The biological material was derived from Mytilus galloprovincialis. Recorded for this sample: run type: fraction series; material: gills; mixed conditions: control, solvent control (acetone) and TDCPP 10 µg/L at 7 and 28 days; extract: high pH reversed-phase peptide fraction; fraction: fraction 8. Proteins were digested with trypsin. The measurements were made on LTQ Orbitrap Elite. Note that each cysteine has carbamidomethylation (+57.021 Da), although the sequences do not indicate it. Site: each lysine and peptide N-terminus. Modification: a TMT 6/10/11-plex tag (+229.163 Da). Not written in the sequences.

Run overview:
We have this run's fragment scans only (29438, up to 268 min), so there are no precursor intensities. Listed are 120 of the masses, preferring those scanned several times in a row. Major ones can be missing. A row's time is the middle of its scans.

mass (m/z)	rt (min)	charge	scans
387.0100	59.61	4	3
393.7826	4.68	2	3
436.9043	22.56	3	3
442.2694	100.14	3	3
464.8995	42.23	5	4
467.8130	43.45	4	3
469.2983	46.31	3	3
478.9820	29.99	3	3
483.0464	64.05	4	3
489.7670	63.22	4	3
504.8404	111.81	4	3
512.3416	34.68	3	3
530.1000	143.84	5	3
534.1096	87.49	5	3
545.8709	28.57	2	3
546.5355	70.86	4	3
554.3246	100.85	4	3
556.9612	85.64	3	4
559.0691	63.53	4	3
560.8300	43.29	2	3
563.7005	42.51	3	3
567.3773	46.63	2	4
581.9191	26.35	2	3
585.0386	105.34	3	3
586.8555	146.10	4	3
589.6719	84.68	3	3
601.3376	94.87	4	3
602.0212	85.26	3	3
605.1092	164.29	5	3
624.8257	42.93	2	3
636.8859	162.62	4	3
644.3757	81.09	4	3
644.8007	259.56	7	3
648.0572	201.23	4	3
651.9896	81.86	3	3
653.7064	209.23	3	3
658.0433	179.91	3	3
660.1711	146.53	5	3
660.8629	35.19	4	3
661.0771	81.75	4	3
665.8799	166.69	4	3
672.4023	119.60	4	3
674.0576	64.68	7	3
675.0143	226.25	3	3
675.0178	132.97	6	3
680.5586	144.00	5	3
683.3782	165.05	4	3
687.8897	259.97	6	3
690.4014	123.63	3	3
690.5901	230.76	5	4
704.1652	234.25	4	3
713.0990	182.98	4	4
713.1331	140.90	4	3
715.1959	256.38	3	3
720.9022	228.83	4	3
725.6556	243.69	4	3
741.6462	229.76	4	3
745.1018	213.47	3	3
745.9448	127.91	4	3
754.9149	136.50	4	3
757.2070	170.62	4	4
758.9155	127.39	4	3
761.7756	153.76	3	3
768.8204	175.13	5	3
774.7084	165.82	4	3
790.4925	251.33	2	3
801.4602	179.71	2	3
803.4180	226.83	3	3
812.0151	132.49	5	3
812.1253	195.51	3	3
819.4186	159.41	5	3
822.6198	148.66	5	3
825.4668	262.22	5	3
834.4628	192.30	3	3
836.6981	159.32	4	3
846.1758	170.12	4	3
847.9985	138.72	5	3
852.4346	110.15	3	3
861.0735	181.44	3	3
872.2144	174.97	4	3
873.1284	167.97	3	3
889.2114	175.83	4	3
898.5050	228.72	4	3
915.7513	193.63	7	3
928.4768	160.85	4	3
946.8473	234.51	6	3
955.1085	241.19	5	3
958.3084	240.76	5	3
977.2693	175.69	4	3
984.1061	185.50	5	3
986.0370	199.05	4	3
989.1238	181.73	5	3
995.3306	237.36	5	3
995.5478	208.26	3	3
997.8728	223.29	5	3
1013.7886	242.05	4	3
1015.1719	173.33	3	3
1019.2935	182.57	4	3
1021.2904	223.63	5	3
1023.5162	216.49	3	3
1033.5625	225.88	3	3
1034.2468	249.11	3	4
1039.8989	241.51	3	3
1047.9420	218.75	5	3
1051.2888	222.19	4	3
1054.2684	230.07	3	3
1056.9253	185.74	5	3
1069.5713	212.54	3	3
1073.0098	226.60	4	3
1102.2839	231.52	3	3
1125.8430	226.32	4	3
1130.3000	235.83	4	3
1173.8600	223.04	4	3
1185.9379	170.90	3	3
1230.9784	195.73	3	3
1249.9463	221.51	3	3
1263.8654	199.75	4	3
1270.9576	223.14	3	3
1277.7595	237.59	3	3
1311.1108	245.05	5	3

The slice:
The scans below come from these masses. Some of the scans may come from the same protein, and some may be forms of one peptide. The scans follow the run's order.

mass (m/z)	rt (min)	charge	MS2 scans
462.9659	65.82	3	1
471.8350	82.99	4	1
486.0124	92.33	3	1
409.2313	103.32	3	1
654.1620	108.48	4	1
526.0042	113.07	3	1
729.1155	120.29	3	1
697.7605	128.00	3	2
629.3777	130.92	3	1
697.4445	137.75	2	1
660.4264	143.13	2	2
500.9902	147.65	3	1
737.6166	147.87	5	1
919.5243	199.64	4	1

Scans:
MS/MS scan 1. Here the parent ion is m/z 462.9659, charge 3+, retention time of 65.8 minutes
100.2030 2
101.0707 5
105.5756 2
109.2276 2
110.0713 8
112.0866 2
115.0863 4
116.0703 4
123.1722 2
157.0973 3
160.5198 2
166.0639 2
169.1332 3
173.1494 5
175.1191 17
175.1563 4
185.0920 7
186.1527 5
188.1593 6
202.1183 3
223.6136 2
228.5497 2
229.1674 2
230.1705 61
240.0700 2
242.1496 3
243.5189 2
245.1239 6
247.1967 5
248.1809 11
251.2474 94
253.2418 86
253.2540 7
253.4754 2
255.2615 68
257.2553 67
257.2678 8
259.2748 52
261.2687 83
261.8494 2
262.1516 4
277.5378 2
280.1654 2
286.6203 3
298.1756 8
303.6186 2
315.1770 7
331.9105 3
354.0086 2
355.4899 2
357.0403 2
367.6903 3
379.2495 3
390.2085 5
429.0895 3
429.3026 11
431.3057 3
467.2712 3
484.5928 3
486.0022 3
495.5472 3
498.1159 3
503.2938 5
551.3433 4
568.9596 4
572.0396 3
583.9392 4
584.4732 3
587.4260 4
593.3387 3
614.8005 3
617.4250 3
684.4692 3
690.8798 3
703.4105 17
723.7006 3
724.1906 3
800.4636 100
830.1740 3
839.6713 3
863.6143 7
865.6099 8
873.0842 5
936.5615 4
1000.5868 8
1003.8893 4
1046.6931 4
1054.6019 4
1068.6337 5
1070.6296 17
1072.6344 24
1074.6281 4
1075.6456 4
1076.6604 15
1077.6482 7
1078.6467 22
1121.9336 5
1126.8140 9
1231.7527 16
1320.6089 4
Peak assignments: 101.0707 [imm(Q)], 112.0866 [imm(R-NH3)], 175.1191 [y1], 230.1705 [intact tag], 245.1239 [y2-NH3], 262.1516 [y2], 390.2085 [y3], 503.2938 [y4], 587.4260 [b1], 703.4105 [y6], 800.4636 [y7]
ID: KPSIIQSR 99%
From: cAMP-regulated phosphoprotein 19 (MGAL_10B003371, A0A8B6DBX6)

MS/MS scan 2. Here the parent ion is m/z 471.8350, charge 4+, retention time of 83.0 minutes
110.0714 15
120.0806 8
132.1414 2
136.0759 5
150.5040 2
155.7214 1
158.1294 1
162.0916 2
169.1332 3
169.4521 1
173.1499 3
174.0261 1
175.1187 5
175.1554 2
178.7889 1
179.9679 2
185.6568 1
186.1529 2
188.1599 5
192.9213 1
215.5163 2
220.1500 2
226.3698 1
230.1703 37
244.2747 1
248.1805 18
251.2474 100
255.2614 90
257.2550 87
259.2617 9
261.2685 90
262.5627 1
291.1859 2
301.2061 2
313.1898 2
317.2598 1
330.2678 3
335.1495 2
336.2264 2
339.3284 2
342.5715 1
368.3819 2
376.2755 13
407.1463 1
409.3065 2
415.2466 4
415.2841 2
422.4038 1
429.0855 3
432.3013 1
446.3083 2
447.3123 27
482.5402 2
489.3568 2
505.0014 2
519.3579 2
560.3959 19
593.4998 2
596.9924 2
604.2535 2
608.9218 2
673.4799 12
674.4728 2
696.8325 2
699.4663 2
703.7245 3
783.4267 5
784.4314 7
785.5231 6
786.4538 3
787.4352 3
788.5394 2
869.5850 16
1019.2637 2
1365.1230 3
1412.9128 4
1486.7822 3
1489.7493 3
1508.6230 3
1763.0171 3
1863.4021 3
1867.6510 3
Peak assignments: 230.1703 [intact tag], 301.2061 [b1], 376.2755 [y1], 447.3123 [y2], 560.3959 [y3], 673.4799 [y4]
ID: AKKPVLIAK 90%
From: Elongation factor 1-delta (MGAL_10B031759, A0A8B6E013)

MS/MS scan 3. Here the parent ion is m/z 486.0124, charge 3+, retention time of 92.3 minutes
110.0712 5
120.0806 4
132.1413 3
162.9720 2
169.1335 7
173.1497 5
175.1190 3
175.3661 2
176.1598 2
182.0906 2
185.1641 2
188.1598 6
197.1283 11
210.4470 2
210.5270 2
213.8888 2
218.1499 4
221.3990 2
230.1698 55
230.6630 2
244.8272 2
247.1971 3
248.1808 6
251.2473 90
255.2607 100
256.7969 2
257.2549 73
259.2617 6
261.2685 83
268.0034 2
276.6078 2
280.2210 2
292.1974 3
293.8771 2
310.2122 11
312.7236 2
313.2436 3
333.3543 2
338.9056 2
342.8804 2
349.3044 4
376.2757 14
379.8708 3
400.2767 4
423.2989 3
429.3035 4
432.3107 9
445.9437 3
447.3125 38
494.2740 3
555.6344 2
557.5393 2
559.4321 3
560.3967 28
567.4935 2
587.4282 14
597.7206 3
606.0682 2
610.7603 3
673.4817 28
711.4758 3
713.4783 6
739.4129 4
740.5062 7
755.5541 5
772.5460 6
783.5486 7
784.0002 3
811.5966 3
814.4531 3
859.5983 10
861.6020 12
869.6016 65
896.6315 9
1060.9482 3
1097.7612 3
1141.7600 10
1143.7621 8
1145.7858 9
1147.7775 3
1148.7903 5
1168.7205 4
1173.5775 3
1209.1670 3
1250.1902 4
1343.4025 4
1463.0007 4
Relative to scan 2, the neutral mass is about 428.30 Da lighter. Recurring here: scan 2's y1, y2, y3 and y4.
Peak assignments: 230.1698 [intact tag], 310.2122 [internal PVL], 376.2757 [y1], 423.2989 [internal PVLI], 429.3035 [y2-H2O], 447.3125 [y2], 559.4321 [a1], 560.3967 [y3], 587.4282 [b1], 673.4817 [y4], 755.5541 [a3], 772.5460 [y5], 783.5486 [b3], 869.6016 [y6], 896.6315 [b4]
ID: KPVLIAK 99%
From: Elongation factor 1-delta (MGAL_10B031759, A0A8B6E013)

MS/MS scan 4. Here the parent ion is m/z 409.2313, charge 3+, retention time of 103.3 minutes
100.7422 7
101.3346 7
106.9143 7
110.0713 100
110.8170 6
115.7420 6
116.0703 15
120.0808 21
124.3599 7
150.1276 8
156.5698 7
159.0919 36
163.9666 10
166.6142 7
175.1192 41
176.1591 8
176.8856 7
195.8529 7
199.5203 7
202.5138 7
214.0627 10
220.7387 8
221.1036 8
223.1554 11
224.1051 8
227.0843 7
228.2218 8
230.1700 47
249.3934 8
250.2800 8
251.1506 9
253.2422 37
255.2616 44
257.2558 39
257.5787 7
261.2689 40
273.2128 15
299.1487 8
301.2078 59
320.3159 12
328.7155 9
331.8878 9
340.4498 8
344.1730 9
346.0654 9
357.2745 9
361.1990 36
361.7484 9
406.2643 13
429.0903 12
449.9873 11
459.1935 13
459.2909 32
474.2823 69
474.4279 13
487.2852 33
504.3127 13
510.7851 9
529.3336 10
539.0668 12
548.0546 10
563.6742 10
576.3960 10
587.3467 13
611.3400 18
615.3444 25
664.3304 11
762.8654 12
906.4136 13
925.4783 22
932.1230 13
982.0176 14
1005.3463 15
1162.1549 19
Peak assignments: 110.0713 [imm(H)], 159.0919 [imm(W)], 175.1192 [y1], 223.1554 [internal HL-CO], 230.1700 [intact tag], 251.1506 [internal HL], 273.2128 [a1], 301.2078 [b1], 344.1730 [y2-NH3], 361.1990 [y2], 459.2909 [a2], 474.2823 [y3], 487.2852 [b2], 587.3467 [a3], 611.3400 [y4], 615.3444 [b3], 925.4783 [y6]
ID: AWQHLWR 99%
From: CD109 antigen (MGAL_10B009140, A0A8B6GYA0)

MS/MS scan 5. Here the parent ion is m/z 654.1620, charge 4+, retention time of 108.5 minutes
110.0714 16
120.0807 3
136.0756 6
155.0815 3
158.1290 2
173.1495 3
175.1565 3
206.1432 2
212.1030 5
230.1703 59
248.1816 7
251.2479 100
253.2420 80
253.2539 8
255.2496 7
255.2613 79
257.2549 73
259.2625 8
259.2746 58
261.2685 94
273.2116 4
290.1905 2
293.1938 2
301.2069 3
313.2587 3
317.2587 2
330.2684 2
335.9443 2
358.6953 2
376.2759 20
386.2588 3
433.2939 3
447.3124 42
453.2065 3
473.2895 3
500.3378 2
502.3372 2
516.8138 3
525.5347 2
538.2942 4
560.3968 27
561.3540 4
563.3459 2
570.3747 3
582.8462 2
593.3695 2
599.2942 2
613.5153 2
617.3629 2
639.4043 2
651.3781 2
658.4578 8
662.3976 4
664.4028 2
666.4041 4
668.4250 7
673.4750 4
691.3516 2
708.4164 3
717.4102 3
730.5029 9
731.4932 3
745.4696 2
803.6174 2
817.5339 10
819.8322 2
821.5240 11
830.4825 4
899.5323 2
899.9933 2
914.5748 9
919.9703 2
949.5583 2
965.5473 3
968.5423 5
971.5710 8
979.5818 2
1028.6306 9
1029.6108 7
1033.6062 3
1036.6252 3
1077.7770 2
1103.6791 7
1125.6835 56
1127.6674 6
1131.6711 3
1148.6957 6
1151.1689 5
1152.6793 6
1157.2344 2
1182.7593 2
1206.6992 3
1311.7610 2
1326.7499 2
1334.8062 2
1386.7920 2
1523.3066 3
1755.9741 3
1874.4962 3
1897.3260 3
Peak assignments: 136.0756 [imm(Y)], 212.1030 [internal PGG], 230.1703 [intact tag], 273.2116 [a1], 301.2069 [b1], 376.2759 [y1], 447.3124 [y2], 453.2065 [internal PGGPSG], 516.8138 [b5(2+)], 560.3968 [y3], 563.3459 [y10(2+)], 658.4578 [b2], 668.4250 [internal PNVK], 673.4750 [y4], 730.5029 [y5], 817.5339 [y6], 821.5240 [b3], 914.5748 [y7], 1028.6306 [y9], 1125.6835 [y10], 1148.6957 [y16-NH3(2+)]
ID: AKYPNVKPGGPSGLLAK 99%
From: cAMP-regulated phosphoprotein 19 (MGAL_10B003371, A0A8B6DBX6)

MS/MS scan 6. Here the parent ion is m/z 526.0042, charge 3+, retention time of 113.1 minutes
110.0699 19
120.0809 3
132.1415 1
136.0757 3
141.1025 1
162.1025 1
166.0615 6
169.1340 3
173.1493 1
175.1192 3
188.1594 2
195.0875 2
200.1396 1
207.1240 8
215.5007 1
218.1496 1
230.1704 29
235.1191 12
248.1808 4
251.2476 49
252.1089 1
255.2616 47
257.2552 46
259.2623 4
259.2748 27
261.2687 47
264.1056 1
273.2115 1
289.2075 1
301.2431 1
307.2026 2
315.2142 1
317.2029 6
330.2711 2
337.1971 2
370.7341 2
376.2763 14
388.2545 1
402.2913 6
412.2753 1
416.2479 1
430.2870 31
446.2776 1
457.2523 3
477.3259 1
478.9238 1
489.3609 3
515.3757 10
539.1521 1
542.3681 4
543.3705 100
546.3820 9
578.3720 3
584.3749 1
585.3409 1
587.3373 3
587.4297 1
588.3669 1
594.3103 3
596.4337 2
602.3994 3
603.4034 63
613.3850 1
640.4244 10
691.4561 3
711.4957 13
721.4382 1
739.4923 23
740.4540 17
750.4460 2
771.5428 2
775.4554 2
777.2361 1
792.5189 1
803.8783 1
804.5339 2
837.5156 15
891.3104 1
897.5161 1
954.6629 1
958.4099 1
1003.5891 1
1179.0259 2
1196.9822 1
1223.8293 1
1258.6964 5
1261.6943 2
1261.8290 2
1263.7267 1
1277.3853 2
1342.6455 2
Peak assignments: 110.0699 [imm(H)], 195.0875 [internal HG], 207.1240 [internal PH-CO], 230.1704 [intact tag], 235.1191 [internal PH], 252.1089 [internal HGG], 289.2075 [a1], 317.2029 [b1], 370.7341 [y5(2+)], 376.2763 [y1], 402.2913 [a2], 412.2753 [b2-H2O], 430.2870 [b2], 489.3609 [y2], 515.3757 [a3], 543.3705 [b3], 546.3820 [y3], 603.4034 [y4], 640.4244 [b4], 711.4957 [a5], 739.4923 [b5], 837.5156 [y6]
ID: SLLPVPHGGLK 99%
From: Uncharacterized protein (MGAL_10B045587, A0A8B6D2K8)

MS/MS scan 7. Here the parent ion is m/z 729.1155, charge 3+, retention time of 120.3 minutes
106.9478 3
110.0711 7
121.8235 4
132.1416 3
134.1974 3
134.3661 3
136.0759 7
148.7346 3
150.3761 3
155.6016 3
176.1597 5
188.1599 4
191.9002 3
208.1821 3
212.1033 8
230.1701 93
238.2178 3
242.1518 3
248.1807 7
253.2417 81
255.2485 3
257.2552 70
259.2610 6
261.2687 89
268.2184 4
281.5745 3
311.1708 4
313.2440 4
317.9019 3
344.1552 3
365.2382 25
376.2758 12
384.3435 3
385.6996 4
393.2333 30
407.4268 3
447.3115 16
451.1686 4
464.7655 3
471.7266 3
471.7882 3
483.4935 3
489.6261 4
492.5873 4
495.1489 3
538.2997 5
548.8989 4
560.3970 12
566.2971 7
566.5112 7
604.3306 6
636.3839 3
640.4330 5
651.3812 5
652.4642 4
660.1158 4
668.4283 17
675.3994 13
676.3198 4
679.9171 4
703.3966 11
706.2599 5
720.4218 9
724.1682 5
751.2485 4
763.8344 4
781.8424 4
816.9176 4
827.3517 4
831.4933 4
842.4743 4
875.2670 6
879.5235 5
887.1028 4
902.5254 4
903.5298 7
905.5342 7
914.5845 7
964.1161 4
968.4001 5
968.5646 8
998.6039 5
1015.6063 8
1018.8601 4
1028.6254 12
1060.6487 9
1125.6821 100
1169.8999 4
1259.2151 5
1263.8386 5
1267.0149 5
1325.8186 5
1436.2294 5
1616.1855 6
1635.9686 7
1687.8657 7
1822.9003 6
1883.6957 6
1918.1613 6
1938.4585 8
Compared with scan 5, this peptide measures about 428.29 Da lighter. Shared peaks include that scan's y1, y2, y3, y7, y9 and y10. Shifted by that mass: that scan's b3 to 393.2333 (b1 here).
Peak assignments: 136.0759 [imm(Y)], 212.1033 [internal PGG], 230.1701 [intact tag], 311.1708 [internal PNV], 365.2382 [a1], 376.2758 [y1], 393.2333 [b1], 447.3115 [y2], 560.3970 [y3], 604.3306 [b3], 636.3839 [b8(2+)], 668.4283 [internal PNVK], 675.3994 [a4], 703.3966 [b4], 905.5342 [b14(2+)], 914.5845 [y7], 1028.6254 [y9], 1060.6487 [b5], 1125.6821 [y10]
ID: YPNVKPGGPSGLLAK 99%
From: cAMP-regulated phosphoprotein 19 (MGAL_10B003371, A0A8B6DBX6)

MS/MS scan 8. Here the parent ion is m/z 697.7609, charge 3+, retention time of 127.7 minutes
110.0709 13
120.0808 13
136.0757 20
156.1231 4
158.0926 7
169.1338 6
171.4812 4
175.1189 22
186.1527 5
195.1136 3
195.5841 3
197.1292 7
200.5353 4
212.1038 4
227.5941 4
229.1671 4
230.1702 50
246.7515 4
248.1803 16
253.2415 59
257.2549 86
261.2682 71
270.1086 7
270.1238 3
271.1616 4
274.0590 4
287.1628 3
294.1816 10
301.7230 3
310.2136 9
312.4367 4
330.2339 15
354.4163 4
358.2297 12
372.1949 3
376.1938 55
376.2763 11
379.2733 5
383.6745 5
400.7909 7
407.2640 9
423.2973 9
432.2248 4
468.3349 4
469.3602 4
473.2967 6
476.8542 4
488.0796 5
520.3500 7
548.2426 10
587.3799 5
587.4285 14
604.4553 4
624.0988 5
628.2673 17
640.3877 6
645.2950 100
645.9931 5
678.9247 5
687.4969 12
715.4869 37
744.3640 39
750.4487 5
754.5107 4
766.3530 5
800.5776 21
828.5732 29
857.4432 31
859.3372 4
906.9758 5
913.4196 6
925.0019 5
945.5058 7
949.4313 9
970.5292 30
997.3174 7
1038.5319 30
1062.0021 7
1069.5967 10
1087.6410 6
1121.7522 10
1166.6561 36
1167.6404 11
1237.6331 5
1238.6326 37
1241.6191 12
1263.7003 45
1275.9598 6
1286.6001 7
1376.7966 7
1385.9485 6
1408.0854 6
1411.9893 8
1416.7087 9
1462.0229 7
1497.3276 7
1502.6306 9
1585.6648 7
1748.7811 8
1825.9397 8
Peak assignments: 158.0926 [y1-NH3], 175.1189 [y1], 230.1702 [intact tag], 270.1086 [internal PGD], 294.1816 [internal PPV], 310.2136 [internal PVI], 376.1938 [y4], 407.2640 [internal LPPV], 423.2973 [internal PVIL], 520.3500 [internal PPVIL], 548.2426 [y6], 587.4285 [b1], 628.2673 [y7-NH3], 645.2950 [y7], 687.4969 [a2], 715.4869 [b2], 744.3640 [y8], 800.5776 [a3], 828.5732 [b3], 857.4432 [y9], 970.5292 [y10], 1069.5967 [y11], 1121.7522 [b6], 1166.6561 [y12], 1263.7003 [y13], 1376.7966 [y14]
ID: KQLPPVILVPGDGGSR 99%
From: Lysophospholipase III (MGAL_10B048861, A0A8B6FFE2)

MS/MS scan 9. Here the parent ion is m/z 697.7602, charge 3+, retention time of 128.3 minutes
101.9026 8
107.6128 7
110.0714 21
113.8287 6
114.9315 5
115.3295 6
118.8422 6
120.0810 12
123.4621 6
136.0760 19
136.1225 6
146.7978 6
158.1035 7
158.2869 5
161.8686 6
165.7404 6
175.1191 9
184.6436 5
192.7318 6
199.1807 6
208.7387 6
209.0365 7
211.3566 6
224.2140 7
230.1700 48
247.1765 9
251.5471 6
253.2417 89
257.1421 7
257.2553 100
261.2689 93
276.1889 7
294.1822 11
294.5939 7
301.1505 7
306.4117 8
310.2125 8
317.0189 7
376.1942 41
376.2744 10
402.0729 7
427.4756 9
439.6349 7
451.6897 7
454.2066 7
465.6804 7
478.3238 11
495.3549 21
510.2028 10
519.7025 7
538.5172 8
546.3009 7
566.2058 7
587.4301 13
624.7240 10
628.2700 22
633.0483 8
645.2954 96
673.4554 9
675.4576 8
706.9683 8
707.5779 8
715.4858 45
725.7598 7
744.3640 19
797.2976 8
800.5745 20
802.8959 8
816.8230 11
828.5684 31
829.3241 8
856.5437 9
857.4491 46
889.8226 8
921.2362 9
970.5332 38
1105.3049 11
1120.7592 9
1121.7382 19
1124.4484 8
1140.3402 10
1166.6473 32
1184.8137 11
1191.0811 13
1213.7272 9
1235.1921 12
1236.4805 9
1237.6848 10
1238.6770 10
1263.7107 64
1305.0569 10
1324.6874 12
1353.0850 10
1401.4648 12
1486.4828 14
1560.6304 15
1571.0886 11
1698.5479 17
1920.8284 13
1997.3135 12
The same precursor as scan 8. Shared peaks include that scan's y1, y4, y7, y8, y9, y10, y12 and y13.
Peak assignments: 175.1191 [y1], 230.1700 [intact tag], 294.1822 [internal PPV], 310.2125 [internal PVI], 376.1942 [y4], 587.4301 [b1], 628.2700 [y7-NH3], 645.2954 [y7], 715.4858 [b2], 744.3640 [y8], 800.5745 [a3], 828.5684 [b3], 857.4491 [y9], 970.5332 [y10], 1121.7382 [b6], 1166.6473 [y12], 1263.7107 [y13]
ID: KQLPPVILVPGDGGSR 99%
From: Lysophospholipase III (MGAL_10B048861, A0A8B6FFE2)

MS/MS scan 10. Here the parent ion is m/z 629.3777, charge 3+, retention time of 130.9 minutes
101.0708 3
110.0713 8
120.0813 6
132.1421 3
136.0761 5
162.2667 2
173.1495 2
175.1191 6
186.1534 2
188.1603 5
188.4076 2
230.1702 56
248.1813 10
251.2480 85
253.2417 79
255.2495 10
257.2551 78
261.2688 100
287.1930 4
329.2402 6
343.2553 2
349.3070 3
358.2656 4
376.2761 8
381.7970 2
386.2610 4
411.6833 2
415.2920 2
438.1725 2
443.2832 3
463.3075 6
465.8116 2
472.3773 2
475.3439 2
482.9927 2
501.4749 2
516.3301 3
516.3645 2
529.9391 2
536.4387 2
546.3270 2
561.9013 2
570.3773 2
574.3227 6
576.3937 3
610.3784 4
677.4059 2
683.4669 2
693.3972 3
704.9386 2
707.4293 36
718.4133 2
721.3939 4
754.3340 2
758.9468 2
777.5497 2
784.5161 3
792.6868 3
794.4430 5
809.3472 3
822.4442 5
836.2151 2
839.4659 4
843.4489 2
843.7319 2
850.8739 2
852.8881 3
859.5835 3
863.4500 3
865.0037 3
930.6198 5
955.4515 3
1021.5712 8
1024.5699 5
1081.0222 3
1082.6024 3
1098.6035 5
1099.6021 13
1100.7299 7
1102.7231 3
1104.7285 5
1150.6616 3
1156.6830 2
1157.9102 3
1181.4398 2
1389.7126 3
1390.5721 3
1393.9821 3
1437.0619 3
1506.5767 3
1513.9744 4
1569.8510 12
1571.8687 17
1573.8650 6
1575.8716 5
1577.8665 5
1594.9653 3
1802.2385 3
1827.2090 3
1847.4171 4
Peak assignments: 120.0813 [imm(F)], 230.1702 [intact tag], 287.1930 [b1], 358.2656 [a2], 376.2761 [y1], 386.2610 [b2], 415.2920 [a3], 443.2832 [b3], 463.3075 [y2], 546.3270 [a4], 574.3227 [b4], 610.3784 [y3], 693.3972 [a5], 707.4293 [y4], 721.3939 [b5], 794.4430 [a6], 822.4442 [b6]
ID: GVGMFTKPFSK 90%
From: DEP domain-containing protein (MGAL_10B033962, A0A8B6E0F9)

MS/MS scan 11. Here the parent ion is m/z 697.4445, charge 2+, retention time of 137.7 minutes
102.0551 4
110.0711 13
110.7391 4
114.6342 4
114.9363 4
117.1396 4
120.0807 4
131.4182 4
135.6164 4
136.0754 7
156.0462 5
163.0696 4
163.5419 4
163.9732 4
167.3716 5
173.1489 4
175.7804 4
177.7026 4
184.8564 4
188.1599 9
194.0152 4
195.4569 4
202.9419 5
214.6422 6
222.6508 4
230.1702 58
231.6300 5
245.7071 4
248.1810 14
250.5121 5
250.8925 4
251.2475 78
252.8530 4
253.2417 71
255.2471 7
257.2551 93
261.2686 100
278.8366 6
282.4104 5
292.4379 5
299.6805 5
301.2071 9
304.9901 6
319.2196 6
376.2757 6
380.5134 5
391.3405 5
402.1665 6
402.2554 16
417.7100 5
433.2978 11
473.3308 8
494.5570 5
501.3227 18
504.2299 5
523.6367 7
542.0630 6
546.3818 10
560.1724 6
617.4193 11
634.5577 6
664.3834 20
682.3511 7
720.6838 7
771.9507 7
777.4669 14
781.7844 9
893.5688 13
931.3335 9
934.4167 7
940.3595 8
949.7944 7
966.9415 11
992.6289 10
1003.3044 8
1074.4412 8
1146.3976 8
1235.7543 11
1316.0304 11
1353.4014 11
Peak assignments: 136.0754 [imm(Y)], 230.1702 [intact tag], 301.2071 [b1], 376.2757 [y1], 402.2554 [b2], 433.2978 [y2], 473.3308 [a3], 501.3227 [b3], 546.3818 [y3], 617.4193 [y4], 664.3834 [b4], 777.4669 [b5], 893.5688 [y6], 992.6289 [y7]
ID: ATVYLALGK 99%
From: DnaJ homolog subfamily C member 3 (MGAL_10B059876, A0A8B6BPW4)

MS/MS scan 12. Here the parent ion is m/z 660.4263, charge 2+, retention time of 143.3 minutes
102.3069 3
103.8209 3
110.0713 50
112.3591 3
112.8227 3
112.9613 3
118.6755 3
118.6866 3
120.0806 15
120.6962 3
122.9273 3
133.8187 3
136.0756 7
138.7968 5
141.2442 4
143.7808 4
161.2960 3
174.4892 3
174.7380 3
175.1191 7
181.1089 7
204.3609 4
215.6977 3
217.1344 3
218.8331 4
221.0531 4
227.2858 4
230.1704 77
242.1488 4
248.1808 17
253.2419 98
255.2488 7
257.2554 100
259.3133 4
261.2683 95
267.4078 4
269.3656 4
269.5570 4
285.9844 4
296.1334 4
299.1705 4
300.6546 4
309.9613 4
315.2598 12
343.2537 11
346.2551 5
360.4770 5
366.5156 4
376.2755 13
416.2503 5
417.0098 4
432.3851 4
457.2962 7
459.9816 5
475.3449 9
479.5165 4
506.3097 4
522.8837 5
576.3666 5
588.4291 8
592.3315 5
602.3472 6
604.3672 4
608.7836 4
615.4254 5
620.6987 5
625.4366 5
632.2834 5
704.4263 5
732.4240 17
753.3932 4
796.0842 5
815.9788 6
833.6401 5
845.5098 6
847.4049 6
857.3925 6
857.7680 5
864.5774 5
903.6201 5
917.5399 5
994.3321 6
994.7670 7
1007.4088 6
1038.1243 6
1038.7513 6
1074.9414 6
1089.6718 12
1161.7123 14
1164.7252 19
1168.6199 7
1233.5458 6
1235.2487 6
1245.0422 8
Peak assignments: 120.0806 [imm(F)], 230.1704 [intact tag], 315.2598 [a1], 343.2537 [b1], 376.2755 [y1], 457.2962 [b2], 475.3449 [y2], 576.3666 [a3], 588.4291 [y3], 604.3672 [b3], 704.4263 [a4], 732.4240 [b4], 845.5098 [b5]
ID: LNFQIVK 60%
From: Pyridoxal-dependent decarboxylase domain-containing protein 1 (MGAL_10B068732, A0A8B6GC89), if the peptide is right

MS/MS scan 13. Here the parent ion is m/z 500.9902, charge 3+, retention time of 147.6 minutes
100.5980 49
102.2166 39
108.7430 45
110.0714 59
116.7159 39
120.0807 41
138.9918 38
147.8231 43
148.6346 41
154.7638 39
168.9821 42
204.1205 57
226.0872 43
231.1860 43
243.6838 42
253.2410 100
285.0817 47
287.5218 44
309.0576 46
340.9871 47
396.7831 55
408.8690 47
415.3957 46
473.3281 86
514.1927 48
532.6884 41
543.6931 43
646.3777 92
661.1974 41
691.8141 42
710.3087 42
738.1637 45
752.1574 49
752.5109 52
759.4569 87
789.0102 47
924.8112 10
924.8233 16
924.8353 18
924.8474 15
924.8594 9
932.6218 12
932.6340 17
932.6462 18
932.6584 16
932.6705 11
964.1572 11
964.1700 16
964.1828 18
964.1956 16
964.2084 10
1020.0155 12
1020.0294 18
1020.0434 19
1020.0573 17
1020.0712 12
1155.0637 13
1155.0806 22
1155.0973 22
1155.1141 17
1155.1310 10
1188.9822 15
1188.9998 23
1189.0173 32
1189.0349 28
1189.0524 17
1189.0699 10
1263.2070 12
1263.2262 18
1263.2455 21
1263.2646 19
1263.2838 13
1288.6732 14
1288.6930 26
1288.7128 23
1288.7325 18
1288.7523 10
Peak assignments: 120.0807 [imm(F)], 473.3281 [y2], 646.3777 [b4], 759.4569 [b5]
ID: APTFLVVAPK 85%
From: CD109 antigen (MGAL_10B009140, A0A8B6GYA0)

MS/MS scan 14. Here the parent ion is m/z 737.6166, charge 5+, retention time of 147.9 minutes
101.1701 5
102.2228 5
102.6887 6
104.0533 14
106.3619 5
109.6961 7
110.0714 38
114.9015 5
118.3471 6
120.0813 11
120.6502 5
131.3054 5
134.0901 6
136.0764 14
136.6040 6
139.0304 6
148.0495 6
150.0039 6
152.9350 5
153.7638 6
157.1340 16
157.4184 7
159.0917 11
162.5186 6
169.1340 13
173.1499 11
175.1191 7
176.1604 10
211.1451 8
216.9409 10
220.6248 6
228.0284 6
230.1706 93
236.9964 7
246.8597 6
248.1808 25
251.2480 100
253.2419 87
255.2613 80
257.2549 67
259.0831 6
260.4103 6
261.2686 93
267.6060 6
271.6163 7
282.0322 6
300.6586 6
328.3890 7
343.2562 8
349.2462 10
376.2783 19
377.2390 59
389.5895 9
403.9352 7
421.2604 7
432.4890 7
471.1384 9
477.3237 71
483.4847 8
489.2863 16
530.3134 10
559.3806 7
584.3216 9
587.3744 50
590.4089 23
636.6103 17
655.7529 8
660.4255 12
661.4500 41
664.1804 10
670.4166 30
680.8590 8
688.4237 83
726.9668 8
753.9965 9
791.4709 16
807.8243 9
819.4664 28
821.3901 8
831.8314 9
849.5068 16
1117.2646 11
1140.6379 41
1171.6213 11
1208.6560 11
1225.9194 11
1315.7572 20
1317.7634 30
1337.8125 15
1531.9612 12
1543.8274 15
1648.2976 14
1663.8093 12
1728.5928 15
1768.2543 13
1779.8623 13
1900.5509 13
Peak assignments: 104.0533 [imm(M)], 110.0714 [imm(H)], 120.0813 [imm(F)], 159.0917 [imm(W)], 230.1706 [intact tag], 349.2462 [a1], 376.2783 [y1], 377.2390 [b1], 477.3237 [y2], 530.3134 [internal DGK], 559.3806 [a3], 587.3744 [b3], 590.4089 [y3], 660.4255 [a4], 661.4500 [y4], 670.4166 [b4-H2O], 688.4237 [b4], 791.4709 [a5], 819.4664 [b5], 849.5068 [y6], 1140.6379 [y9]
ID: FPLTMPVDGKPTWEEKPGHGMAITK 90%
From: EML-like second beta-propeller domain-containing protein (MGAL_10B092170B, A0A8B6GWZ7)

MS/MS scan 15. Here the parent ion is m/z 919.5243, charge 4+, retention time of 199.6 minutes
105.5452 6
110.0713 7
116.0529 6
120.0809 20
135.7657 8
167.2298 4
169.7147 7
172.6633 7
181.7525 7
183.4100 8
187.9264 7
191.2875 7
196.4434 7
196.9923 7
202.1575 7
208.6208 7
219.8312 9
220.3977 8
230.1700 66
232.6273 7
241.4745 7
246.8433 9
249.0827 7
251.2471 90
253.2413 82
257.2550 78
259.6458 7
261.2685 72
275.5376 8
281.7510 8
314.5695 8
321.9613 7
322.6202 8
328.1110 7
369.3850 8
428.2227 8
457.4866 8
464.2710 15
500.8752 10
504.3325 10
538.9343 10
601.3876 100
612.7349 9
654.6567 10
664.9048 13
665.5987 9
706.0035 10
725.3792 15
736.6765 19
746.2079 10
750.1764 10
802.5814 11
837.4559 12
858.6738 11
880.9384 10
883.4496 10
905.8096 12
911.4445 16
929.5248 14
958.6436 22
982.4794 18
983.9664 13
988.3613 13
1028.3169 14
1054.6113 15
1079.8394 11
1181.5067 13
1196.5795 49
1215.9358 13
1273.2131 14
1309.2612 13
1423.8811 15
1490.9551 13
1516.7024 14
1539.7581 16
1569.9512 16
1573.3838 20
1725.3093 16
Peak assignments: 120.0809 [imm(F)], 230.1700 [intact tag], 464.2710 [b2], 504.3325 [y3], 601.3876 [y4], 725.3792 [b4], 883.4496 [a6], 911.4445 [b6], 958.6436 [y5], 982.4794 [b7], 1196.5795 [b9], 1569.9512 [y10]
ID: YANFGEAVDKPDGLAVFGFFIKPGAK 90%
From: Carbonic anhydrase (CAII, A0A0N9FGL8)

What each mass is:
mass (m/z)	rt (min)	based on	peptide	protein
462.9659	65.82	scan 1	KPSIIQSR	cAMP-regulated phosphoprotein 19 (A0A8B6DBX6)
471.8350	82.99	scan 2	AKKPVLIAK	Elongation factor 1-delta (A0A8B6E013)
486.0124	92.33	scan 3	KPVLIAK	Elongation factor 1-delta (A0A8B6E013)
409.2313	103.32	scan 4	AWQHLWR	CD109 antigen (A0A8B6GYA0)
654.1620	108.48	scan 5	AKYPNVKPGGPSGLLAK	cAMP-regulated phosphoprotein 19 (A0A8B6DBX6)
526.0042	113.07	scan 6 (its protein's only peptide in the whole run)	SLLPVPHGGLK	Uncharacterized protein (A0A8B6D2K8) (rests on one peptide)
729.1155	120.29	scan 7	YPNVKPGGPSGLLAK	cAMP-regulated phosphoprotein 19 (A0A8B6DBX6)
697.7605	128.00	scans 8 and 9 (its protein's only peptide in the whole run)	KQLPPVILVPGDGGSR	Lysophospholipase III (A0A8B6FFE2) (rests on one peptide)
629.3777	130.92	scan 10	GVGMFTKPFSK	DEP domain-containing protein (A0A8B6E0F9)
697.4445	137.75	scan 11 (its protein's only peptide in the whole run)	ATVYLALGK	DnaJ homolog subfamily C member 3 (A0A8B6BPW4) (rests on one peptide)
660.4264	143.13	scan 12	LNFQIVK (uncertain)	Pyridoxal-dependent decarboxylase domain-containing protein 1 (A0A8B6GC89), if the peptide is right
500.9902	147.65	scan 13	APTFLVVAPK	CD109 antigen (A0A8B6GYA0)
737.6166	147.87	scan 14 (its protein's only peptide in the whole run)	FPLTMPVDGKPTWEEKPGHGMAITK	EML-like second beta-propeller domain-containing protein (A0A8B6GWZ7) (rests on one peptide)
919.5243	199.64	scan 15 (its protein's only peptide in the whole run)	YANFGEAVDKPDGLAVFGFFIKPGAK	CAII (rests on one peptide)

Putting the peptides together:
- Scans 1, 5 and 7: 3 peptides of cAMP-regulated phosphoprotein 19 (MGAL_10B003371, A0A8B6DBX6). These scans cover residues 37-53 and 107-114 of its 121 residues.
- Scans 2 and 3: 2 peptides of Elongation factor 1-delta (MGAL_10B031759, A0A8B6E013). These scans cover residues 166-174 of its 263 residues.
- Scans 4 and 13: 2 peptides of CD109 antigen (MGAL_10B009140, A0A8B6GYA0). These scans cover residues 35-44 and 639-645 of its 1589 residues.